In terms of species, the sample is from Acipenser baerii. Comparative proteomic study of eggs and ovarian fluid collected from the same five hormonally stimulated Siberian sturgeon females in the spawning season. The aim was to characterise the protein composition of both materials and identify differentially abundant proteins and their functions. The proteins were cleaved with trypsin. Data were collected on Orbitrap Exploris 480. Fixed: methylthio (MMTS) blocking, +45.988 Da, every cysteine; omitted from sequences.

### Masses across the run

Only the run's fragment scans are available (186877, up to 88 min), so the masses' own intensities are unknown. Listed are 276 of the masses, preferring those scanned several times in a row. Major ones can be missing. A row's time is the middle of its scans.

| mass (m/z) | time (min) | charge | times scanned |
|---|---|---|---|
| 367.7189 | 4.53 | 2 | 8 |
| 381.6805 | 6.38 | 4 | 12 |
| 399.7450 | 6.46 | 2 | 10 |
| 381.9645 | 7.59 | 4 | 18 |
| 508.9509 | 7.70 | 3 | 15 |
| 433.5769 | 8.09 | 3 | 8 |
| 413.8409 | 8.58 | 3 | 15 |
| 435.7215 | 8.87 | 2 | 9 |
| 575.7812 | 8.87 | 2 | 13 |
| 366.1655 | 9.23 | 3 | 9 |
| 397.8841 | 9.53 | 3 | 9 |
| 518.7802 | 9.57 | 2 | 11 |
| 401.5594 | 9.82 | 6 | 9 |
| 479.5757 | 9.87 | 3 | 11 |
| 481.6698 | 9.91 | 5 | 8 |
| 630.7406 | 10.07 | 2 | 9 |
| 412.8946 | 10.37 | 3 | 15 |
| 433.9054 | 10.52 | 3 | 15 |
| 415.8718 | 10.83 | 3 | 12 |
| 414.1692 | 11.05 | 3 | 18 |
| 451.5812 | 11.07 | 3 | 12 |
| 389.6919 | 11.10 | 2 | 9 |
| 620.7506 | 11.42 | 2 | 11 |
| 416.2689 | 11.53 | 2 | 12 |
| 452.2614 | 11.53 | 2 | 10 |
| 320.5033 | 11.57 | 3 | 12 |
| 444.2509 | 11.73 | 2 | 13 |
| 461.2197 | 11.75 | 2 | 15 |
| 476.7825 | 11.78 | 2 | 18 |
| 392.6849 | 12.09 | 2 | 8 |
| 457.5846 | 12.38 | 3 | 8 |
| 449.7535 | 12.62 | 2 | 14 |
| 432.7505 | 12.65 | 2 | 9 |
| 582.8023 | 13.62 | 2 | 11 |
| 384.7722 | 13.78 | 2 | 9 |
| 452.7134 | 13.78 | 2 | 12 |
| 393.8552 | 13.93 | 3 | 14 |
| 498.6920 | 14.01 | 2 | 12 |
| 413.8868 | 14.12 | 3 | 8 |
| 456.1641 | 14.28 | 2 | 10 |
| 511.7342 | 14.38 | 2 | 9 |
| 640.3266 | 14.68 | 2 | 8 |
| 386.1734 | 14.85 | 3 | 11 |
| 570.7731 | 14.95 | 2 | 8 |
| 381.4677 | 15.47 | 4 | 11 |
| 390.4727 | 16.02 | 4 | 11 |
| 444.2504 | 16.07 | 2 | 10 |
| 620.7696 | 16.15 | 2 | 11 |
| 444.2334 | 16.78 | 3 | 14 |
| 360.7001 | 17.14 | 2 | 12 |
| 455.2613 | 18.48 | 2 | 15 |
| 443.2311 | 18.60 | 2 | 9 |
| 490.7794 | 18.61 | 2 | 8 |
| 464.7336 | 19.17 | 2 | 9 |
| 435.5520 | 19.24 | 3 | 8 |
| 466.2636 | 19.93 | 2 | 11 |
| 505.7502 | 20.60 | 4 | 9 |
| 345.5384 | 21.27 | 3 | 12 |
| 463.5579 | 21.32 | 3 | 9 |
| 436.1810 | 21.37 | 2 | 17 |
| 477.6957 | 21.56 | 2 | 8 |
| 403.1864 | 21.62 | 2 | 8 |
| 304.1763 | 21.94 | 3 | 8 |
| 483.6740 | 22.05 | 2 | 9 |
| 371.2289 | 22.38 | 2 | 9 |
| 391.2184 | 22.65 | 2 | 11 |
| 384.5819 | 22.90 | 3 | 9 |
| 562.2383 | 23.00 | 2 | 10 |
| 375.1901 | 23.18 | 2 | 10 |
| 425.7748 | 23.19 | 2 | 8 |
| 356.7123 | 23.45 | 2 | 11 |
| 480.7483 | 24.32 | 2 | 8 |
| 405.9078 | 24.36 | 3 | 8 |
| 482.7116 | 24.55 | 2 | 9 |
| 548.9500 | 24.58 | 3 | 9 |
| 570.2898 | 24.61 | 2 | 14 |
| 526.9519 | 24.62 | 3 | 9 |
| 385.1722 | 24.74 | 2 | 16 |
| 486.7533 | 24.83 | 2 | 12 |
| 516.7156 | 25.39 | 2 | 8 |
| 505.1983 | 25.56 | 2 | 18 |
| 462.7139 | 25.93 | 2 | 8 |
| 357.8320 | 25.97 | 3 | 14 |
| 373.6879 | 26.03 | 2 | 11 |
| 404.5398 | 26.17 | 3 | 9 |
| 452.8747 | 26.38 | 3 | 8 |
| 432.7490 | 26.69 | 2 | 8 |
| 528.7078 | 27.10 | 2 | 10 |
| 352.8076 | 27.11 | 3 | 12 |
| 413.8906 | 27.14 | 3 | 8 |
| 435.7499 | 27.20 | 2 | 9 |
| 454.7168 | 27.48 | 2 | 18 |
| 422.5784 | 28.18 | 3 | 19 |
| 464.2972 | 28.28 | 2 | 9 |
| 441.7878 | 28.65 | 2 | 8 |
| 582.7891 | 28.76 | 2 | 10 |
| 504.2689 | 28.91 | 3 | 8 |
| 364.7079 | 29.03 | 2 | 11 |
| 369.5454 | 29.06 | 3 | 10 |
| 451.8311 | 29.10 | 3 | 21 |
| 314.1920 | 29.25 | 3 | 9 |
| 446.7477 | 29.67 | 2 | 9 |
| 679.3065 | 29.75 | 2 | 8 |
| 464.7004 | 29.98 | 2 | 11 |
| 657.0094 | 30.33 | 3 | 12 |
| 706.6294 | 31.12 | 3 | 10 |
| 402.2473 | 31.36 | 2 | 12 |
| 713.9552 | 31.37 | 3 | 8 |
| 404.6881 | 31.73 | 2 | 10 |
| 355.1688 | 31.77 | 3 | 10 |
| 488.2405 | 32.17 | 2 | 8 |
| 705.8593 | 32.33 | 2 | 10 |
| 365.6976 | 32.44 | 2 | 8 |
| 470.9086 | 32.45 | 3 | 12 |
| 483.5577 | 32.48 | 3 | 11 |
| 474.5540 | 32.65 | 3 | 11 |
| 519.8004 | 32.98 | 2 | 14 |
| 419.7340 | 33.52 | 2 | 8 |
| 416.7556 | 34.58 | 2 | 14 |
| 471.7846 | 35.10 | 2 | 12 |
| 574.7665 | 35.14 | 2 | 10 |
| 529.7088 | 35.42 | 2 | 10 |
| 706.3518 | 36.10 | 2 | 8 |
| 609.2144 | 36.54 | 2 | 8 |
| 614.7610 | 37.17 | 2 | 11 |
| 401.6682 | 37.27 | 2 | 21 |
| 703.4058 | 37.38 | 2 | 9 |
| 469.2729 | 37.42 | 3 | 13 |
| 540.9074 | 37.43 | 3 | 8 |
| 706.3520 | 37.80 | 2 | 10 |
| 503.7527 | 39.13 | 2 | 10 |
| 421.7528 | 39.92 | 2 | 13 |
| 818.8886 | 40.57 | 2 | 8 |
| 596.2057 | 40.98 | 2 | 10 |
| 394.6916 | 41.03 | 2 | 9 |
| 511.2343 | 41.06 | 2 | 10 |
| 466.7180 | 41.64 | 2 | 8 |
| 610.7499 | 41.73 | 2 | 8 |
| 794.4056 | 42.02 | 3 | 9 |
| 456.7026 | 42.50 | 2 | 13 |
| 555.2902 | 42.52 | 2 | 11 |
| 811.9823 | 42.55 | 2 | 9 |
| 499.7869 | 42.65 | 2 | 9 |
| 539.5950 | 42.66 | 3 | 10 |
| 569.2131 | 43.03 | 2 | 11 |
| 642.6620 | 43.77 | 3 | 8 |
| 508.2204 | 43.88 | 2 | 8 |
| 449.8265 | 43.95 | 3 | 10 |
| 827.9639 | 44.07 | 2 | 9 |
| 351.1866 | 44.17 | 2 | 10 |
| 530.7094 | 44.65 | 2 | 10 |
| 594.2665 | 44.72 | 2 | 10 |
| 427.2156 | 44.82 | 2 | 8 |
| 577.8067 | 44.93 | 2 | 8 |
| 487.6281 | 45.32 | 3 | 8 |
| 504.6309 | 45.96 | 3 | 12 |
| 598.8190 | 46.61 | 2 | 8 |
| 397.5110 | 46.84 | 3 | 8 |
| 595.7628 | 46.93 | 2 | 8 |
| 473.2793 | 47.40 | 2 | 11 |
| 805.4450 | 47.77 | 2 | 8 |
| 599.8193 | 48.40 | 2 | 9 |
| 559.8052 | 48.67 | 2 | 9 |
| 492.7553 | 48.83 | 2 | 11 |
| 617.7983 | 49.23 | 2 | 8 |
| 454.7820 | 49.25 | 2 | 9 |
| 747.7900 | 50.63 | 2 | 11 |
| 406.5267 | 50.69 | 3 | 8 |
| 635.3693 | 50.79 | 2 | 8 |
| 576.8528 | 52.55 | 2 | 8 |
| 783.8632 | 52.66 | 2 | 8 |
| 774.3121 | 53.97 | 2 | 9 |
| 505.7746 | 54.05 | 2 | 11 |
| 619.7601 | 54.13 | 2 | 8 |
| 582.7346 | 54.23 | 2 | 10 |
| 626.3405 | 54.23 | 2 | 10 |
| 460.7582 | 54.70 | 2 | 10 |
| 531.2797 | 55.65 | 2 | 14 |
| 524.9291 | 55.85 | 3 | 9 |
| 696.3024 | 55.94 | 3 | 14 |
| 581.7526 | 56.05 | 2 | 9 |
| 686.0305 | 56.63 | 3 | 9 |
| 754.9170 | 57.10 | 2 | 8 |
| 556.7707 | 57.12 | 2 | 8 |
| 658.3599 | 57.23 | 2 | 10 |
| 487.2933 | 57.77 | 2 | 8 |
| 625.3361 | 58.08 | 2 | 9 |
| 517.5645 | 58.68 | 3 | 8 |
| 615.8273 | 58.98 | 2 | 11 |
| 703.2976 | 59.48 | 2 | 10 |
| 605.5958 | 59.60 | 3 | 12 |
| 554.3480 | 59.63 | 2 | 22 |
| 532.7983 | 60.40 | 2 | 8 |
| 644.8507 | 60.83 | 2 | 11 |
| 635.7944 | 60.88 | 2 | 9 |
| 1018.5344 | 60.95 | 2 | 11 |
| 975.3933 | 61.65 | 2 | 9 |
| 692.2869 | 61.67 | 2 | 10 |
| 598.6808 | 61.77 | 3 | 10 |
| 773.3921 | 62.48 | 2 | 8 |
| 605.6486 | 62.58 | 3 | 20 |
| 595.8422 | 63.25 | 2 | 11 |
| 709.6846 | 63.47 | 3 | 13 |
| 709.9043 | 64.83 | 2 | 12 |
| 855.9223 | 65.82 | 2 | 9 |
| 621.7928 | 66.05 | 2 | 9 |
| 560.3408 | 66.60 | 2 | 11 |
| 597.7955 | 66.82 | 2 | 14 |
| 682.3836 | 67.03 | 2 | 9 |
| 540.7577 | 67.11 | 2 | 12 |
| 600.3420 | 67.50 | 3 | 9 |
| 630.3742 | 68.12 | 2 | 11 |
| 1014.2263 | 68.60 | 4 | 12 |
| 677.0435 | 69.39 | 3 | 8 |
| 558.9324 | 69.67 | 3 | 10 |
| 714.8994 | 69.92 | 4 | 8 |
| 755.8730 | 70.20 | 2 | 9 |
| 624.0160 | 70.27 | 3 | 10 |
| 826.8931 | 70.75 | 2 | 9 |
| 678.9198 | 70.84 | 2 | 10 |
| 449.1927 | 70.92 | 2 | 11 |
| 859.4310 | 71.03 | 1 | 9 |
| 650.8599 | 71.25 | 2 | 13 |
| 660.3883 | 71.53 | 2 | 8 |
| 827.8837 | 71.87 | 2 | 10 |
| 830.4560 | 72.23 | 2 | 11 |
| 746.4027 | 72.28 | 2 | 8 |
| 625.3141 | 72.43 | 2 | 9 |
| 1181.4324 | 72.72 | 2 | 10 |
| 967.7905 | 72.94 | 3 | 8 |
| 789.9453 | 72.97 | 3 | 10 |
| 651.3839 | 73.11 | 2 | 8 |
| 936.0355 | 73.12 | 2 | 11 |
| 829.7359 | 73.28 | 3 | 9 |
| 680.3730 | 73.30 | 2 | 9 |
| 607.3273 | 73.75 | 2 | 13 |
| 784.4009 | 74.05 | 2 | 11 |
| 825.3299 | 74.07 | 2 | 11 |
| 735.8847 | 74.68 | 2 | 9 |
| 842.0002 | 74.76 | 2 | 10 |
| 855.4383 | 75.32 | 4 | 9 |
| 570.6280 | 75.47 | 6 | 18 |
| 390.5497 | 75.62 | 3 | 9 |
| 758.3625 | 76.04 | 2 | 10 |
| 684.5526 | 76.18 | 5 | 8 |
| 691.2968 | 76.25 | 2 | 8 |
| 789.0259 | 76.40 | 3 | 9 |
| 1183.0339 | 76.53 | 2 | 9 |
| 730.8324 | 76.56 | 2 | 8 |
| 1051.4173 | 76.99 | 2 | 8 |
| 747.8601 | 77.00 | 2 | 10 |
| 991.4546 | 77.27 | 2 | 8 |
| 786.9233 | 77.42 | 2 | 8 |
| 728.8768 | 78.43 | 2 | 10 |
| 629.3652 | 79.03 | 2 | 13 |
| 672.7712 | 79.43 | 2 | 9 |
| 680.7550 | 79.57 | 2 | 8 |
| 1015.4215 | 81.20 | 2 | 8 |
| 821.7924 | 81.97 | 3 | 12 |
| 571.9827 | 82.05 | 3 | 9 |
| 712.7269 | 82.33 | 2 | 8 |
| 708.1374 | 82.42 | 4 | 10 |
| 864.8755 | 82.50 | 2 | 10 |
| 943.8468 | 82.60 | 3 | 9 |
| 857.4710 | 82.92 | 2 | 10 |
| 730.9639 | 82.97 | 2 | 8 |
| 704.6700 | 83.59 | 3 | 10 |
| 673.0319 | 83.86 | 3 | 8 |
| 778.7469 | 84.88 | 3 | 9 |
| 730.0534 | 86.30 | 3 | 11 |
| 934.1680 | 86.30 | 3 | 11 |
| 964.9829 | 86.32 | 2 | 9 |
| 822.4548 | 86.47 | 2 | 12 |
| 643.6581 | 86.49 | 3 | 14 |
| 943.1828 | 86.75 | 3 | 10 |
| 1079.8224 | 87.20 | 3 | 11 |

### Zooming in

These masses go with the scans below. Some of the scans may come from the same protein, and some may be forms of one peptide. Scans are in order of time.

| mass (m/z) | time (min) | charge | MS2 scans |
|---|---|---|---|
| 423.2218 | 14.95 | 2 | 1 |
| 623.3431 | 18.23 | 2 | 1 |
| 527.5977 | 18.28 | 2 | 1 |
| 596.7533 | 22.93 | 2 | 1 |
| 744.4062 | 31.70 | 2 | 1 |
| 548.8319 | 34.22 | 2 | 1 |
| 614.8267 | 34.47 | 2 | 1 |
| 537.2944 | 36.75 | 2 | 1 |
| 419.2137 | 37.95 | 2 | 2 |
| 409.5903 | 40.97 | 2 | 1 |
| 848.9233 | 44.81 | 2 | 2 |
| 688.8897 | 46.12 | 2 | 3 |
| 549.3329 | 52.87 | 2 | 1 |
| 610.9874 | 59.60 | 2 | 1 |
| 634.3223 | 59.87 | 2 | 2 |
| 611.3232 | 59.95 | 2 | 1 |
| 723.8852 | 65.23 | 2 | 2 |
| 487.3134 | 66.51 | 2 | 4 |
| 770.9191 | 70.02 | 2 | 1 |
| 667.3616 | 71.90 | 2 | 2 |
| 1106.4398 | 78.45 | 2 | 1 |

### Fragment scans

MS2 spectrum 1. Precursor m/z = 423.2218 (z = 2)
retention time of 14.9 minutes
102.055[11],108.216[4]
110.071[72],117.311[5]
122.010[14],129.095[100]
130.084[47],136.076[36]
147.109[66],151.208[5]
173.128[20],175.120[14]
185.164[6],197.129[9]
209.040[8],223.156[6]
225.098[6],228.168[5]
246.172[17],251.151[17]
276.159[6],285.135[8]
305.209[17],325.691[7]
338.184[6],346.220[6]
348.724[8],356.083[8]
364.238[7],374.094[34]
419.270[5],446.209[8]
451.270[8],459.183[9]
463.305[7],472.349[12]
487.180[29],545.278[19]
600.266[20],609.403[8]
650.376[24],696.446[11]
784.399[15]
Proposed sequence: CSHLLVK (secure)
From: Peptidyl-prolyl cis-trans isomerase (Pin1, A0AAD8CNI9, Acipenser oxyrinchus)
Fragment assignments: 110.071 [imm(H)]; 122.010 [a1]; 130.084 [y1-NH3]; 209.040 [a2]; 228.168 [y4-NH3++]; 305.209 [y5++]; 338.184 [int. SHL]; 348.724 [y6++]; 356.083 [b3-H2O]; 374.094 [b3]; 451.270 [int. SHLL]; 459.183 [a4]; 463.305 [int. HLLV]; 472.349 [y4]; 487.180 [b4]; 600.266 [b5]; 609.403 [y5]; 696.446 [y6]

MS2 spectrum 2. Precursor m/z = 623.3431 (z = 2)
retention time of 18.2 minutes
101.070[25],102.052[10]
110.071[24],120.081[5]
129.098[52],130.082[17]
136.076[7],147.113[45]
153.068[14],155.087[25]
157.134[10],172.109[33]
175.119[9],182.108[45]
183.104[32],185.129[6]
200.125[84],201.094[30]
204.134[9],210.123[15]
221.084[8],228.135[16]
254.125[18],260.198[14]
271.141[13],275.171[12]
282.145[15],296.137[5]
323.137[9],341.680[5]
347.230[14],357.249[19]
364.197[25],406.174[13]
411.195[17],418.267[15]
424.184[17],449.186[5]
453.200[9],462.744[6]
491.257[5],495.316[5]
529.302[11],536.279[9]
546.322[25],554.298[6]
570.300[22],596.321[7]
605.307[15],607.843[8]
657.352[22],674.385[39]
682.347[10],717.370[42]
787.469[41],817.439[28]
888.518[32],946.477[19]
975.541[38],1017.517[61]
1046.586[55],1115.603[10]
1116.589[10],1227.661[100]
Proposed sequence: QAASTLQQASLK (secure)
From: Stress-70 protein, mitochondrial (HSPA9, A0AAD8CYP3, Acipenser oxyrinchus)
Fragment assignments: 101.070 [a1]; 147.113 [y1]; 172.109 [a2]; 260.198 [y2]; 271.141 [b3]; 347.230 [y3]; 418.267 [y4]; 529.302 [y5-NH3]; 546.322 [y5]; 554.298 [b6-H2O]; 657.352 [y6-NH3]; 674.385 [y6]; 787.469 [y7]; 888.518 [y8]; 975.541 [y9]; 1046.586 [y10]

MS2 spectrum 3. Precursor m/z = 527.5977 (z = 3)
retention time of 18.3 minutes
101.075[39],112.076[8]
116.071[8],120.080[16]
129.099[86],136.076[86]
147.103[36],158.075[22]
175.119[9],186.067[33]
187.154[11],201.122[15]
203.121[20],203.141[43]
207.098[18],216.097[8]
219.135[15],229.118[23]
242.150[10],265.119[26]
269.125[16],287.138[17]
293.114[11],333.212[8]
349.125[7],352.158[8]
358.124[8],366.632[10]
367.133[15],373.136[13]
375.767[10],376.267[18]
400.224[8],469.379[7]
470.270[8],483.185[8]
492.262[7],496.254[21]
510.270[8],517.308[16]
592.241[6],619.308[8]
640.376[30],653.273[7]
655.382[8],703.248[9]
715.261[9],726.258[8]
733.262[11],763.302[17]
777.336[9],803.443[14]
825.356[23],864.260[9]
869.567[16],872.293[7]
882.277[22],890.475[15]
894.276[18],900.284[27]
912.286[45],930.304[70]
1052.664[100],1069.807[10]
Proposed sequence: MKETAESYLGHSVK with an M+1 precursor (favoured)
From: Stress-70 protein, mitochondrial (HSPA9, A0AAD8CYP3, Acipenser oxyrinchus), if the peptide is right
Fragment assignments: 136.076 [imm(Y)]; 333.212 [y3]; 470.270 [y4]; 510.270 [y9++]; 640.376 [y6]; 777.336 [b7]; 803.443 [y7]; 890.475 [y8]

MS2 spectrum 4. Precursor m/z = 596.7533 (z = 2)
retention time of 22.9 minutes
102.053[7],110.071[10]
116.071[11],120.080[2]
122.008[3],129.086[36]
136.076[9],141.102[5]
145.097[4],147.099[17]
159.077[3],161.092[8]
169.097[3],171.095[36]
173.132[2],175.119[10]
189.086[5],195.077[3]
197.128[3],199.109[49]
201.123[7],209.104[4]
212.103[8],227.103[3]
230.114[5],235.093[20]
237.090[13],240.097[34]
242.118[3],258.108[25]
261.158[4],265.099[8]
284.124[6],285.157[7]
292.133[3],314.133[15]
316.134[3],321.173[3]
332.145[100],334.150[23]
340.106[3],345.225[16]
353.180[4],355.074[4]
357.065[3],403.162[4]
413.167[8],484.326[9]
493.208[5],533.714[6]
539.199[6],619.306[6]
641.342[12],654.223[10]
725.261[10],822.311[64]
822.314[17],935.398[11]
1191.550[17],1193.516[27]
Proposed sequence: EQLPADECNK (secure)
From: Stress-70 protein, mitochondrial (HSPA9, A0AAD8CYP3, Acipenser oxyrinchus)
Fragment assignments: 102.053 [a1]; 230.114 [a2]; 240.097 [b2-H2O]; 258.108 [b2]; 261.158 [y2]; 284.124 [int. PAD]; 353.180 [b3-H2O]; 413.167 [int. PADE]; 539.199 [y4]; 654.223 [y5]; 725.261 [y6]; 822.311 [y7]; 935.398 [y8]

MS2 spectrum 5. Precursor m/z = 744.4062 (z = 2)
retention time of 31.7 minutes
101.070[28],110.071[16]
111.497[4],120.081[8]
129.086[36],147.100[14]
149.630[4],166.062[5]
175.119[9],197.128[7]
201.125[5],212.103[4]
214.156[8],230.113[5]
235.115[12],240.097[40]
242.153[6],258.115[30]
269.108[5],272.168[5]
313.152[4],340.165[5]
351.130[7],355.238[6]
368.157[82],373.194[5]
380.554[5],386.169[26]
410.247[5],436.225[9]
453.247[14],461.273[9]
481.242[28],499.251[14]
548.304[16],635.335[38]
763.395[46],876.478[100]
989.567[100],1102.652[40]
Proposed sequence: EQQIIIQSSGGLSK (secure)
From: Stress-70 protein, mitochondrial (HSPA9, A0AAD8CYP3, Acipenser oxyrinchus)
Fragment assignments: 101.070 [imm(Q)]; 201.125 [int. LS]; 230.113 [a2]; 240.097 [b2-H2O]; 368.157 [b3-H2O]; 373.194 [y8-H2O++]; 386.169 [b3]; 461.273 [y5]; 481.242 [b4-H2O]; 499.251 [b4]; 548.304 [y6]; 635.335 [y7]; 763.395 [y8]; 876.478 [y9]; 989.567 [y10]; 1102.652 [y11]

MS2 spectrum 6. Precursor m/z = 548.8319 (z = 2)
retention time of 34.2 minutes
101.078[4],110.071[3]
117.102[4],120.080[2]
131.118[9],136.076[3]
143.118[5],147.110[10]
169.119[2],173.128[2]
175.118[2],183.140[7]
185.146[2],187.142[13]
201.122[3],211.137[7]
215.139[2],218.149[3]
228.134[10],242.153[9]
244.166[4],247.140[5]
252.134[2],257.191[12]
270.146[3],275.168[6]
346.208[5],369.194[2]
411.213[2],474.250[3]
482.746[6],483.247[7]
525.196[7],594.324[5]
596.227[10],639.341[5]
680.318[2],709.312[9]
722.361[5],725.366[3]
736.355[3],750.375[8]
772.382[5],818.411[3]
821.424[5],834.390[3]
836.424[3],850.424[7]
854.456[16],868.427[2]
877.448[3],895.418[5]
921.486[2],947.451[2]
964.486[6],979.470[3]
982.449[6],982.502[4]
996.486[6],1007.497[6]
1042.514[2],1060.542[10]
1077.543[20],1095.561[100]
Proposed sequence: no peptide assigned

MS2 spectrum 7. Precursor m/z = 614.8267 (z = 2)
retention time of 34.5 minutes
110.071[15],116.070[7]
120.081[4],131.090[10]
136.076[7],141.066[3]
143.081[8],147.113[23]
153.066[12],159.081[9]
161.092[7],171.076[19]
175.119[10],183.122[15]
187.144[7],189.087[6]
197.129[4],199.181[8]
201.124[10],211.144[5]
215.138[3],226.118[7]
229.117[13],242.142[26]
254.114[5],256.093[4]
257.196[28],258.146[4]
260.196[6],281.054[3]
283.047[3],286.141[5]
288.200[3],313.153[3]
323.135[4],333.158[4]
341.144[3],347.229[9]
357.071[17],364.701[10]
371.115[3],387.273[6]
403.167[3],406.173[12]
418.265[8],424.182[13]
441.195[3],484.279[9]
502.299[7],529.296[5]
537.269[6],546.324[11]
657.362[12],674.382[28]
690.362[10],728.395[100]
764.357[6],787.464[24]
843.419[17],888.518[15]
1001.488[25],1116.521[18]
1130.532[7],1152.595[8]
Against scan 2, the neutral mass is about 17.03 Da lighter. Recurring here: scan 2's y1, y2, y3, y4, y5, y6, y7 and y8. Moved by the same mass: that scan's b3 to 254.114.
Proposed sequence: (pyro)-QAASTLQQASLK (probable)
From: Stress-70 protein, mitochondrial (HSPA9, A0AAD8CYP3, Acipenser oxyrinchus)
Fragment assignments: 147.113 [y1]; 226.118 [a3]; 254.114 [b3]; 260.196 [y2]; 323.135 [b4-H2O]; 341.144 [b4]; 347.229 [y3]; 418.265 [y4]; 424.182 [b5-H2O]; 529.296 [y5-NH3]; 537.269 [b6-H2O]; 546.324 [y5]; 657.362 [y6-NH3]; 674.382 [y6]; 787.464 [y7]; 888.518 [y8]

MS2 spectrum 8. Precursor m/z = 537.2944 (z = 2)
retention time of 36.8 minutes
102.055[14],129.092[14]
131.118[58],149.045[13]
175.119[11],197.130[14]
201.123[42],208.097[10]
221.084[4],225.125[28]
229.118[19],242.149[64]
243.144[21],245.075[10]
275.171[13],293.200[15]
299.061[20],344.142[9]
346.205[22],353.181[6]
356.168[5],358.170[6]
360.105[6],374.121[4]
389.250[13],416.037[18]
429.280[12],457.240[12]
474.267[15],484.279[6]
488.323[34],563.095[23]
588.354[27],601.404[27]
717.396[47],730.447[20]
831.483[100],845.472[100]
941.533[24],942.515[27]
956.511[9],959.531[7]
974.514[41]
Proposed sequence: VEDEIVTLR (secure)
From: Tumor protein D54-like isoform X9 (TPD52L2, A0AAD8CVK9, Acipenser oxyrinchus)
Fragment assignments: 102.055 [imm(E)]; 175.119 [y1]; 201.123 [a2]; 229.118 [b2]; 344.142 [b3]; 374.121 [int. EDE]; 389.250 [y3]; 488.323 [y4]; 601.404 [y5]; 730.447 [y6]; 845.472 [y7]; 956.511 [y8-H2O]; 974.514 [y8]
Probably mixed in: LQIEIQAGAK (2+), giving 242.149 [b2]; 275.171 [y3]; 346.205 [y4]; 474.267 [y5]; 484.279 [b4]

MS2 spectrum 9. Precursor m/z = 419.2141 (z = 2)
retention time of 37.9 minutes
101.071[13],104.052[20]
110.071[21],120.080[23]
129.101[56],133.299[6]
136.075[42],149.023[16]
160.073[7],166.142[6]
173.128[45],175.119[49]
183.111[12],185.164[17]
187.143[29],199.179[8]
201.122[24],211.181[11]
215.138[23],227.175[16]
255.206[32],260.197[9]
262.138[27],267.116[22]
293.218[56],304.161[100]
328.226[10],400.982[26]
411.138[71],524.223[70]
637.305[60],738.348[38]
Proposed sequence: VTILCDK (secure)
From: Adenine phosphoribosyltransferase (EOD39_10719, A0A662YV20, Acipenser ruthenus)
Fragment assignments: 129.101 [y1-H2O]; 173.128 [a2]; 183.111 [b2-H2O]; 201.122 [b2]; 262.138 [y2]; 411.138 [y3]; 524.223 [y4]; 637.305 [y5]; 738.348 [y6]

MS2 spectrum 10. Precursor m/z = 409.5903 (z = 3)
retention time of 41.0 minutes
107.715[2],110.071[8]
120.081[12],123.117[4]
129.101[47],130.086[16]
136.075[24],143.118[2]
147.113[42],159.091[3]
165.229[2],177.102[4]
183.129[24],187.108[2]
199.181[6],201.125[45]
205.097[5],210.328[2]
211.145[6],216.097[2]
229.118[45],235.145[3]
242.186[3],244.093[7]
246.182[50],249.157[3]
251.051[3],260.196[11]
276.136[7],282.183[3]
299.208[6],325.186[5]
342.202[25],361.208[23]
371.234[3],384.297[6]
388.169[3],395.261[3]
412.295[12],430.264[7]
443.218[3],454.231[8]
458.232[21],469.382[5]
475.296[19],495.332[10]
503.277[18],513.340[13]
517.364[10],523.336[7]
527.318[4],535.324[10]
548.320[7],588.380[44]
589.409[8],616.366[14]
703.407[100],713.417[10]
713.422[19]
Proposed sequence: KLGLTPLNELK with an M+1 precursor (secure)
From: Tumor protein D54-like isoform X9 (TPD52L2, A0AAD8CVK9, Acipenser oxyrinchus)
Fragment assignments: 129.101 [y1-H2O]; 130.086 [y1-NH3]; 147.113 [y1]; 242.186 [b2]; 260.196 [y2]; 282.183 [b3-NH3]; 299.208 [b3]; 325.186 [int. PLN]; 384.297 [a4]; 395.261 [b4-NH3]; 412.295 [b4]; 454.231 [int. PLNE]; 495.332 [b5-H2O]; 503.277 [y4]; 513.340 [b5]; 616.366 [y5]; 713.417 [y6]

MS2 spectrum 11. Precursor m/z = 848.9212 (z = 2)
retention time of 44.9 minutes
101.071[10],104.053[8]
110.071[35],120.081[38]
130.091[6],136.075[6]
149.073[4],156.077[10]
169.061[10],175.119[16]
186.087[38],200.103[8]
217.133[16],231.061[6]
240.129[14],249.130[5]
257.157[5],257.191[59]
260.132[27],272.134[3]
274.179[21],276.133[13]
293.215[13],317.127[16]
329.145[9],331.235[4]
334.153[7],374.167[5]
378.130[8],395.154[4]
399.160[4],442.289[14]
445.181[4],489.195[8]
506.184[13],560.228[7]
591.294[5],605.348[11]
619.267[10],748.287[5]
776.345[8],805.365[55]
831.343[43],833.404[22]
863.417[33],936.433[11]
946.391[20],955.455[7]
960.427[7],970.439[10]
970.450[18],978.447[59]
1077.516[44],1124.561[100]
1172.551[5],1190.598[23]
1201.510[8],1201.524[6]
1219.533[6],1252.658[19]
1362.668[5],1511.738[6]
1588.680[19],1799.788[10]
Proposed sequence: GQMQKPFEDASFALK (probable)
From: Peptidyl-prolyl cis-trans isomerase (Pin1, A0AAD8CNI9, Acipenser oxyrinchus)
Fragment assignments: 101.071 [imm(Q)]; 104.053 [imm(M)]; 120.081 [imm(F)]; 169.061 [b2-NH3]; 186.087 [b2]; 317.127 [b3]; 331.235 [y3]; 445.181 [b4]; 489.195 [int. PFED]; 863.417 [y8-NH3]; 1124.561 [y10]; 1201.524 [b11-H2O]; 1219.533 [b11]; 1252.658 [y11]; 1511.738 [y13]

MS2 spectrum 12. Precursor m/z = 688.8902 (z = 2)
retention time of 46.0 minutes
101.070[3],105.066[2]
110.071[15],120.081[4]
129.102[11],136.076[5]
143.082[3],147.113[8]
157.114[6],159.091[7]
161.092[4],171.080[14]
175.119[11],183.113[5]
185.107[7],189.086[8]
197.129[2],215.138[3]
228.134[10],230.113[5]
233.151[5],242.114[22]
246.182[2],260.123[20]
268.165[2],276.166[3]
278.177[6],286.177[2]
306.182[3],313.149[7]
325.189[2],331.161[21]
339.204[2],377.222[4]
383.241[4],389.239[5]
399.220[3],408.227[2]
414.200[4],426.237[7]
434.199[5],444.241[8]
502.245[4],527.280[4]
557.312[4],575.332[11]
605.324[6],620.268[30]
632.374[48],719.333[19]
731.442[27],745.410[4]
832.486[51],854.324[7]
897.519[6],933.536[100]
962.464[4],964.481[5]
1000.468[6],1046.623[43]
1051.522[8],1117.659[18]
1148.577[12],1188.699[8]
Proposed sequence: TSAALTTVGSVITR (secure)
From: Tumor protein D54-like isoform X9 (TPD52L2, A0AAD8CVK9, Acipenser oxyrinchus)
Fragment assignments: 143.082 [int. AA]; 161.092 [a2]; 171.080 [b2-H2O]; 175.119 [y1]; 189.086 [b2]; 197.129 [int. LT-H2O]; 215.138 [int. LT]; 230.113 [int. SAA]; 242.114 [b3-H2O]; 260.123 [b3]; 268.165 [int. ALT-H2O]; 276.166 [y2]; 286.177 [int. ALT]; 313.149 [b4-H2O]; 331.161 [b4]; 426.237 [b5-H2O]; 444.241 [b5]; 527.280 [b6-H2O]; 632.374 [y6]; 731.442 [y7]; 745.410 [b8]; 832.486 [y8]; 933.536 [y9]; 1046.623 [y10]; 1117.659 [y11]; 1188.699 [y12]

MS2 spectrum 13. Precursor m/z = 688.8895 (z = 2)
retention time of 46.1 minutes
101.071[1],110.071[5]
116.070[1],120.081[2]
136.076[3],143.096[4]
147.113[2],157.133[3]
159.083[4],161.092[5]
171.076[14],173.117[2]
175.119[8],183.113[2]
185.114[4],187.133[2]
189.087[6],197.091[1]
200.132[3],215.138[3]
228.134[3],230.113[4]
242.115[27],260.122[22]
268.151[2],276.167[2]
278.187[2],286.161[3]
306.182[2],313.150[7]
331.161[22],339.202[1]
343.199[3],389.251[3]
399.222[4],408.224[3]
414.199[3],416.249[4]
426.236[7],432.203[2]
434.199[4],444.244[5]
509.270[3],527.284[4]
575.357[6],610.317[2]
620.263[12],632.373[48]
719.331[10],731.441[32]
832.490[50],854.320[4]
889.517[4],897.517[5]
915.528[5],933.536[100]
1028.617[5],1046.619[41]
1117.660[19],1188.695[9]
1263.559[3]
Same precursor as scan 12 and at about the same time. The peaks in common include that scan's y2, y6, y7, y8, y9, y10, y11 and y12.
Proposed sequence: TSAALTTVGSVITR (secure)
From: Tumor protein D54-like isoform X9 (TPD52L2, A0AAD8CVK9, Acipenser oxyrinchus)
Fragment assignments: 161.092 [a2]; 171.076 [b2-H2O]; 175.119 [y1]; 189.087 [b2]; 215.138 [int. LT]; 230.113 [int. SAA]; 242.115 [b3-H2O]; 260.122 [b3]; 276.167 [y2]; 313.150 [b4-H2O]; 331.161 [b4]; 343.199 [int. SAAL]; 389.251 [y3]; 416.249 [a5]; 426.236 [b5-H2O]; 444.244 [b5]; 527.284 [b6-H2O]; 632.373 [y6]; 731.441 [y7]; 832.490 [y8]; 915.528 [y9-H2O]; 933.536 [y9]; 1028.617 [y10-H2O]; 1046.619 [y10]; 1117.660 [y11]; 1188.695 [y12]

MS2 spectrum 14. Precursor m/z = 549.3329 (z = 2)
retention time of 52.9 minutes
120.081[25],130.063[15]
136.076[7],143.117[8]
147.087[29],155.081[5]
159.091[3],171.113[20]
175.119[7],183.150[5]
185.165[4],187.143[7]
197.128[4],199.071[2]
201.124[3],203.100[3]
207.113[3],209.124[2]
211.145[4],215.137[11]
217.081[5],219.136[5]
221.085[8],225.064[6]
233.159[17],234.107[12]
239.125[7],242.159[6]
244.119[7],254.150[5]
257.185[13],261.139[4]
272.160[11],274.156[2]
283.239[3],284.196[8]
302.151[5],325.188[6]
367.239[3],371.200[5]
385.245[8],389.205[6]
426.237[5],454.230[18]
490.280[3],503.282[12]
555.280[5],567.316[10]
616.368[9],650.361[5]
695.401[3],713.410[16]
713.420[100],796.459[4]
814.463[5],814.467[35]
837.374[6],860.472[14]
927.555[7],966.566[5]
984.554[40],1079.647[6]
Proposed sequence: LGLTPLNELK (secure)
From: Tumor protein D54-like isoform X9 (TPD52L2, A0AAD8CVK9, Acipenser oxyrinchus)
Fragment assignments: 143.117 [a2]; 171.113 [b2]; 183.150 [int. PL-CO]; 211.145 [int. PL]; 254.150 [int. GLT-H2O]; 272.160 [int. GLT]; 284.196 [b3]; 325.188 [int. PLN]; 367.239 [b4-H2O]; 385.245 [b4]; 426.237 [int. TPLN]; 454.230 [int. PLNE]; 503.282 [y4]; 567.316 [int. PLNEL]; 616.368 [y5]; 695.401 [y6-H2O]; 713.420 [y6]; 796.459 [y7-H2O]; 814.467 [y7]; 927.555 [y8]; 966.566 [y9-H2O]

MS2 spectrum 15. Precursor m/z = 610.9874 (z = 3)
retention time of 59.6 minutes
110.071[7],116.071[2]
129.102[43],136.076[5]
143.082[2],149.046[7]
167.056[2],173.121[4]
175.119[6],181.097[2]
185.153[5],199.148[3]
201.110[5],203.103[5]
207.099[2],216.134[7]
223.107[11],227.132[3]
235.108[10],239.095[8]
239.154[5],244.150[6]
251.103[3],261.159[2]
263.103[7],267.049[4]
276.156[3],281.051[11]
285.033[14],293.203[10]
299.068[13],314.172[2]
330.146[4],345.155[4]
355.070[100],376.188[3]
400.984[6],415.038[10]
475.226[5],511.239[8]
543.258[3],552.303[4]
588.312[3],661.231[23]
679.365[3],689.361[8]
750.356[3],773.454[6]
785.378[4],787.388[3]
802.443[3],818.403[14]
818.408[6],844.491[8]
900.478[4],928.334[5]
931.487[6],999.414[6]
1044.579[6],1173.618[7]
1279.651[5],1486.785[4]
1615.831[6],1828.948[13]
Proposed sequence: SKEEALELIHEYIEK (secure)
From: Peptidyl-prolyl cis-trans isomerase (Pin1, A0AAD8CNI9, Acipenser oxyrinchus)
Fragment assignments: 110.071 [imm(H)]; 129.102 [y1-H2O]; 136.076 [imm(Y)]; 216.134 [b2]; 276.156 [y2]; 552.303 [y4]; 679.365 [y11++]; 787.388 [b7]; 818.403 [y6]; 900.478 [b8]; 931.487 [y7]; 1044.579 [y8]; 1173.618 [y9]; 1279.651 [b11]; 1486.785 [y12]; 1615.831 [y13]

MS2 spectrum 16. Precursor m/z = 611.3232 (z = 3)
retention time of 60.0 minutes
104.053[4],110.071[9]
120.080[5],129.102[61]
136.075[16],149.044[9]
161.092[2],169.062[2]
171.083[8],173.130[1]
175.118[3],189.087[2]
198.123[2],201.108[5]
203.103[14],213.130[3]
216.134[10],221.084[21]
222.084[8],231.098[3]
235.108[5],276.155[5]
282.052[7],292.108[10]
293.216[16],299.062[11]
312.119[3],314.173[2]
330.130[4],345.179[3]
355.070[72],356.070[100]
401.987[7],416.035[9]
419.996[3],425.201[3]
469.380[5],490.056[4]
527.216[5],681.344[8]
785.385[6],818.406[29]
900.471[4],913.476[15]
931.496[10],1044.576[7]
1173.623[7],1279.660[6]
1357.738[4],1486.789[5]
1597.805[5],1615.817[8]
Proposed sequence: SKEEALELIHEYIEK with an M+1 precursor (secure)
From: Peptidyl-prolyl cis-trans isomerase (Pin1, A0AAD8CNI9, Acipenser oxyrinchus)
Fragment assignments: 110.071 [imm(H)]; 129.102 [y1-H2O]; 136.075 [imm(Y)]; 198.123 [b2-H2O]; 216.134 [b2]; 276.155 [y2]; 312.119 [int. EEA-H2O]; 314.173 [int. EAL]; 330.130 [int. EEA]; 345.179 [b3]; 681.344 [y5]; 818.406 [y6]; 900.471 [b8]; 913.476 [y7-H2O]; 931.496 [y7]; 1044.576 [y8]; 1173.623 [y9]; 1279.660 [b11]; 1357.738 [y11]; 1486.789 [y12]; 1597.805 [y13-H2O]; 1615.817 [y13]

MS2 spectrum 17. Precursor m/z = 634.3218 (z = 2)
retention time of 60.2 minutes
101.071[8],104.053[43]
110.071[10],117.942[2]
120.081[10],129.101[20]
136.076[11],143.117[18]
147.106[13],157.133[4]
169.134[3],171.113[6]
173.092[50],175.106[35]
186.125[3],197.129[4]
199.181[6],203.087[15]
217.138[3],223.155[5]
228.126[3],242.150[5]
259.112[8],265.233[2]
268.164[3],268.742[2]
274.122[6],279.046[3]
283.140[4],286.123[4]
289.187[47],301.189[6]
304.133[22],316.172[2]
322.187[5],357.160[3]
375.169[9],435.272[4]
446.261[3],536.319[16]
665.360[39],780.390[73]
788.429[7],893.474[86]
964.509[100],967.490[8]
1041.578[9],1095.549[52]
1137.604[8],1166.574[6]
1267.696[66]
Proposed sequence: TAMALDETLFR (secure)
From: Adenine phosphoribosyltransferase (EOD39_10719, A0A662YV20, Acipenser ruthenus)
Fragment assignments: 104.053 [imm(M)]; 120.081 [imm(F)]; 173.092 [b2]; 203.087 [int. AM]; 274.122 [int. AMA]; 286.123 [b3-H2O]; 304.133 [b3]; 322.187 [y2]; 357.160 [b4-H2O]; 375.169 [b4]; 435.272 [y3]; 536.319 [y4]; 665.360 [y5]; 780.390 [y6]; 893.474 [y7]; 964.509 [y8]; 1095.549 [y9]

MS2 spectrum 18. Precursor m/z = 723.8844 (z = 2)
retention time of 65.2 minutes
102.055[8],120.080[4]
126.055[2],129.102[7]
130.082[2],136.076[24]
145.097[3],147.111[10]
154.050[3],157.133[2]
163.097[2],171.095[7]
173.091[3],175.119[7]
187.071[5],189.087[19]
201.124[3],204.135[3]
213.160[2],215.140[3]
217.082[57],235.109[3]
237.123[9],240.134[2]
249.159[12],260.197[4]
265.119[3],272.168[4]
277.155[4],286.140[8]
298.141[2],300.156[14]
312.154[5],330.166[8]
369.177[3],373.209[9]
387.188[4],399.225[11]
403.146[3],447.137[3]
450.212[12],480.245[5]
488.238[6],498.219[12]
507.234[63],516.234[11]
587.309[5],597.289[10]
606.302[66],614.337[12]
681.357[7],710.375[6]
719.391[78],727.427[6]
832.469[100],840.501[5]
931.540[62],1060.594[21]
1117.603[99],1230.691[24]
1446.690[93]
Proposed sequence: SEIGEVLLVGGMSR (secure)
From: Stress-70 protein, mitochondrial (HSPA9, A0AAD8CYP3, Acipenser oxyrinchus)
Fragment assignments: 102.055 [imm(E)]; 175.119 [y1]; 187.071 [int. GE]; 189.087 [a2]; 213.160 [int. VL]; 217.082 [b2]; 286.140 [int. GEV]; 300.156 [int. EIG]; 312.154 [b3-H2O]; 330.166 [b3]; 369.177 [b4-H2O]; 387.188 [b4]; 399.225 [int. IGEV]; 450.212 [y4]; 488.238 [a5]; 498.219 [b5-H2O]; 507.234 [y5]; 516.234 [b5]; 597.289 [b6-H2O]; 606.302 [y6]; 710.375 [b7-H2O]; 719.391 [y7]; 832.469 [y8]; 931.540 [y9]; 1060.594 [y10]; 1117.603 [y11]; 1230.691 [y12]

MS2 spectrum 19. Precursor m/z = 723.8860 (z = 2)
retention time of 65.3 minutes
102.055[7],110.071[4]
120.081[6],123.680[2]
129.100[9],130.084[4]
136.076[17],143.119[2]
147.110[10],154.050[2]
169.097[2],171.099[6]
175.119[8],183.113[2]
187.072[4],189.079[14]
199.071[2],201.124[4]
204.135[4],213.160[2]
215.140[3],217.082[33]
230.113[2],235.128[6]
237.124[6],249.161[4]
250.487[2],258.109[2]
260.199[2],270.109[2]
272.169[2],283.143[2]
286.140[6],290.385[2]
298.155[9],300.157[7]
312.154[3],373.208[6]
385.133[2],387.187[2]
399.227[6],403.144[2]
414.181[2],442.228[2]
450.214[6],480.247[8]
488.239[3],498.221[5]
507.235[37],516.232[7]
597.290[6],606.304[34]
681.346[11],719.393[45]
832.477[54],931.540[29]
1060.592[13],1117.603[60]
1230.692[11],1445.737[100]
The same precursor as scan 18 and at about the same time. Shared peaks include scan 18's y5, y6, y7, y8, y9, y10, y11 and y12.
Proposed sequence: SEIGEVLLVGGMSR (secure)
From: Stress-70 protein, mitochondrial (HSPA9, A0AAD8CYP3, Acipenser oxyrinchus)
Fragment assignments: 102.055 [imm(E)]; 175.119 [y1]; 187.072 [int. GE]; 199.071 [b2-H2O]; 213.160 [int. VL]; 217.082 [b2]; 286.140 [int. GEV]; 300.157 [int. EIG]; 312.154 [b3-H2O]; 387.187 [b4]; 399.227 [int. IGEV]; 450.214 [y4]; 488.239 [a5]; 498.221 [b5-H2O]; 507.235 [y5]; 516.232 [b5]; 597.290 [b6-H2O]; 606.304 [y6]; 719.393 [y7]; 832.477 [y8]; 931.540 [y9]; 1060.592 [y10]; 1117.603 [y11]; 1230.692 [y12]

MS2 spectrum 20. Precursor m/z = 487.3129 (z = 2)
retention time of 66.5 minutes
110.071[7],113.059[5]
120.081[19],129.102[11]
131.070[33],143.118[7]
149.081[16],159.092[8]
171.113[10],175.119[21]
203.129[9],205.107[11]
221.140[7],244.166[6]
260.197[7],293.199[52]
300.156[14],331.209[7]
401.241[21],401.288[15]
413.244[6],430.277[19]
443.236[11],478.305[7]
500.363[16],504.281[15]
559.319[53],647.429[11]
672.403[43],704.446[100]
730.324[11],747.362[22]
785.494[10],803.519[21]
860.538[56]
Proposed sequence: LGVGFVLIR (secure)
From: Adenine phosphoribosyltransferase (EOD39_10719, A0A662YV20, Acipenser ruthenus)
Fragment assignments: 120.081 [imm(F)]; 143.118 [a2]; 171.113 [b2]; 175.119 [y1]; 401.288 [y3]; 478.305 [precursor-H2O++]; 500.363 [y4]; 647.429 [y5]; 704.446 [y6]; 803.519 [y7]; 860.538 [y8]

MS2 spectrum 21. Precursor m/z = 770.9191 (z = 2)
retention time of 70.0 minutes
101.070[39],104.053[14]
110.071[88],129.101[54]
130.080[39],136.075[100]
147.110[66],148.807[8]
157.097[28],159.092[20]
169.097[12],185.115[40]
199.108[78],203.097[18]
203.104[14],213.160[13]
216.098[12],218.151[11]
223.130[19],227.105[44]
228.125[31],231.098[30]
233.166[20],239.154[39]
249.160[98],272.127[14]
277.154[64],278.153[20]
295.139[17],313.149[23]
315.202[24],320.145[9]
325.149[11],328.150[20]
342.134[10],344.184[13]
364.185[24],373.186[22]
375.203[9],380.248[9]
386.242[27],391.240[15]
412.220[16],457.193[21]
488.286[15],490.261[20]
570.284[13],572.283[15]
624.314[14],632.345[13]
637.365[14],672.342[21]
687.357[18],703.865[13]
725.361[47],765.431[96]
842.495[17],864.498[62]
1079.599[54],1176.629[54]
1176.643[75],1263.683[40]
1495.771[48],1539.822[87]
Proposed sequence: LYSPSQVGAFVLMK with an M+1 precursor (secure)
From: Stress-70 protein, mitochondrial (HSPA9, A0AAD8CYP3, Acipenser oxyrinchus)
Fragment assignments: 101.070 [imm(Q)]; 104.053 [imm(M)]; 129.101 [y1-H2O]; 136.075 [imm(Y)]; 147.110 [y1]; 249.160 [a2]; 277.154 [b2]; 278.153 [y2]; 295.139 [int. PSQ-H2O]; 313.149 [int. PSQ]; 364.185 [b3]; 375.203 [int. VGAF]; 391.240 [y3]; 412.220 [int. PSQV]; 632.345 [y12++]; 637.365 [y5]; 765.431 [y7]; 864.498 [y8]; 1079.599 [y10]; 1176.643 [y11]; 1263.683 [y12]; 1539.822 [precursor]

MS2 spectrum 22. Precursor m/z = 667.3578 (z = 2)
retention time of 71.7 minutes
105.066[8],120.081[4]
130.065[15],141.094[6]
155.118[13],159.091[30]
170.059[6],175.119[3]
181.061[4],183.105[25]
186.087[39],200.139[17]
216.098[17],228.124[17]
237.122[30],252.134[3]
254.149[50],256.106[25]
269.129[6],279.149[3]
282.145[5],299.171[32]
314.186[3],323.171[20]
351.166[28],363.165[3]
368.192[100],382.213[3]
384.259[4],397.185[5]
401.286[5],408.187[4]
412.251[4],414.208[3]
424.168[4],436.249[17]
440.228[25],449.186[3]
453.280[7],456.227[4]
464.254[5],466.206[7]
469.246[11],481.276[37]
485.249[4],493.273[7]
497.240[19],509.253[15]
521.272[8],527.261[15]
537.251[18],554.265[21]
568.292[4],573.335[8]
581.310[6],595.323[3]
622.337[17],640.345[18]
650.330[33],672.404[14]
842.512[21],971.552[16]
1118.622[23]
Proposed sequence: SQFEGIVGDLIR (probable)
From: Stress-70 protein, mitochondrial (HSPA9, A0AAD8CYP3, Acipenser oxyrinchus)
Fragment assignments: 120.081 [imm(F)]; 175.119 [y1]; 216.098 [b2]; 363.165 [b3]; 384.259 [y3-NH3]; 401.286 [y3]; 573.335 [y5]; 672.404 [y6]; 842.512 [y8]; 971.552 [y9]; 1118.622 [y10]

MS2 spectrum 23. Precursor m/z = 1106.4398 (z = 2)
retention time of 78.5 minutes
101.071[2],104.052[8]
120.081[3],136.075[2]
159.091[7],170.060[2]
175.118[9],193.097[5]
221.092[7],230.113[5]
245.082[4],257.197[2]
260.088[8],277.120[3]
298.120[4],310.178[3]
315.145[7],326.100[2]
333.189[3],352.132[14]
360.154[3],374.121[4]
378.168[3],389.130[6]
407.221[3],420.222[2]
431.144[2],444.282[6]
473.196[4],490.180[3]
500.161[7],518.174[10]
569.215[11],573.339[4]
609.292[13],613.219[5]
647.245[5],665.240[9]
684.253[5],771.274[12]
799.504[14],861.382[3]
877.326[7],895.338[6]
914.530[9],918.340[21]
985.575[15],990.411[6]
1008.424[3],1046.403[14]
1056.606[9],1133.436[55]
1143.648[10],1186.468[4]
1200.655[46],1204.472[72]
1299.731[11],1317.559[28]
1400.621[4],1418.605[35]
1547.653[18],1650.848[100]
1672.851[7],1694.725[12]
Proposed sequence: SGDEEFETLASQFSDCSSAR (secure)
From: Peptidyl-prolyl cis-trans isomerase (Pin1, A0AAD8CNI9, Acipenser oxyrinchus)
Fragment assignments: 101.071 [imm(Q)]; 120.081 [imm(F)]; 175.118 [y1]; 260.088 [b3]; 277.120 [int. EF]; 333.189 [y3]; 360.154 [int. FET-H2O]; 374.121 [int. DEE]; 378.168 [int. FET]; 389.130 [b4]; 420.222 [y4]; 431.144 [int. GDEE]; 490.180 [a5]; 500.161 [b5-H2O]; 518.174 [b5]; 569.215 [y5]; 665.240 [b6]; 684.253 [y6]; 771.274 [y7]; 877.326 [b8-H2O]; 895.338 [b8]; 918.340 [y8]; 990.411 [b9-H2O]; 1008.424 [b9]; 1046.403 [y9]; 1133.436 [y10]; 1186.468 [y11-H2O]; 1204.472 [y11]; 1317.559 [y12]; 1400.621 [y13-H2O]; 1418.605 [y13]; 1547.653 [y14]; 1694.725 [y15]

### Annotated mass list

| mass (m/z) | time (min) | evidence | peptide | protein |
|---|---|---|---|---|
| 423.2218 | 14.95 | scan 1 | CSHLLVK | Pin1 |
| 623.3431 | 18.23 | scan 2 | QAASTLQQASLK | HSPA9 |
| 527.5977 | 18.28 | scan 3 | MKETAESYLGHSVK with an M+1 precursor (uncertain) | HSPA9, if the peptide is right |
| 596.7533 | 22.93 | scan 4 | EQLPADECNK | HSPA9 |
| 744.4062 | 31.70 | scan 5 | EQQIIIQSSGGLSK | HSPA9 |
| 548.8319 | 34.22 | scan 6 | not assigned | - |
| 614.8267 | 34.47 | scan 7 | (pyro)-QAASTLQQASLK | HSPA9 |
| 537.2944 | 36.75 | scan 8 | VEDEIVTLR | TPD52L2 |
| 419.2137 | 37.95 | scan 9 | VTILCDK | Adenine phosphoribosyltransferase (A0A662YV20) |
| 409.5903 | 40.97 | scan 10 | KLGLTPLNELK with an M+1 precursor | TPD52L2 |
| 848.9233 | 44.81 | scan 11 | GQMQKPFEDASFALK | Pin1 |
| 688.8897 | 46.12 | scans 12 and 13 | TSAALTTVGSVITR | TPD52L2 |
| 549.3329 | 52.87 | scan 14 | LGLTPLNELK | TPD52L2 |
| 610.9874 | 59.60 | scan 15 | SKEEALELIHEYIEK | Pin1 |
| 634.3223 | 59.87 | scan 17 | TAMALDETLFR | Adenine phosphoribosyltransferase (A0A662YV20) |
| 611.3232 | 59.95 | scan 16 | SKEEALELIHEYIEK with an M+1 precursor | Pin1 |
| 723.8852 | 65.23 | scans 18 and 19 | SEIGEVLLVGGMSR | HSPA9 |
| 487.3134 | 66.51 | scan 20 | LGVGFVLIR | Adenine phosphoribosyltransferase (A0A662YV20) |
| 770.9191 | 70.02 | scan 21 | LYSPSQVGAFVLMK with an M+1 precursor | HSPA9 |
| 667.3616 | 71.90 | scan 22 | SQFEGIVGDLIR | HSPA9 |
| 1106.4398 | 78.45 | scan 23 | SGDEEFETLASQFSDCSSAR | Pin1 |

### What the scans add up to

- Scans 1, 11, 15, 16 and 23: 4 peptides of Peptidyl-prolyl cis-trans isomerase (Pin1, A0AAD8CNI9, Acipenser oxyrinchus). These scans cover residues 57-63, 81-95, 98-117 and 128-142 of its 163 residues.
- Scans 2, 4, 5, 7, 18, 19, 21 and 22: 6 peptides of Stress-70 protein, mitochondrial (HSPA9, A0AAD8CYP3, Acipenser oxyrinchus). These scans cover residues 164-177, 353-364, 382-395, 546-559, 605-614 and 639-650 of its 682 residues. Scan 3 may belong here too.
- Scans 8, 10, 12, 13 and 14: 4 peptides of Tumor protein D54-like isoform X9 (TPD52L2, A0AAD8CVK9, Acipenser oxyrinchus). These scans cover residues 56-64, 80-90 and 140-153 of its 203 residues.
- Scans 9, 17 and 20: 3 peptides of Adenine phosphoribosyltransferase (EOD39_10719, A0A662YV20, Acipenser ruthenus). These scans cover residues 111-117, 138-148 and 391-399 of its 491 residues.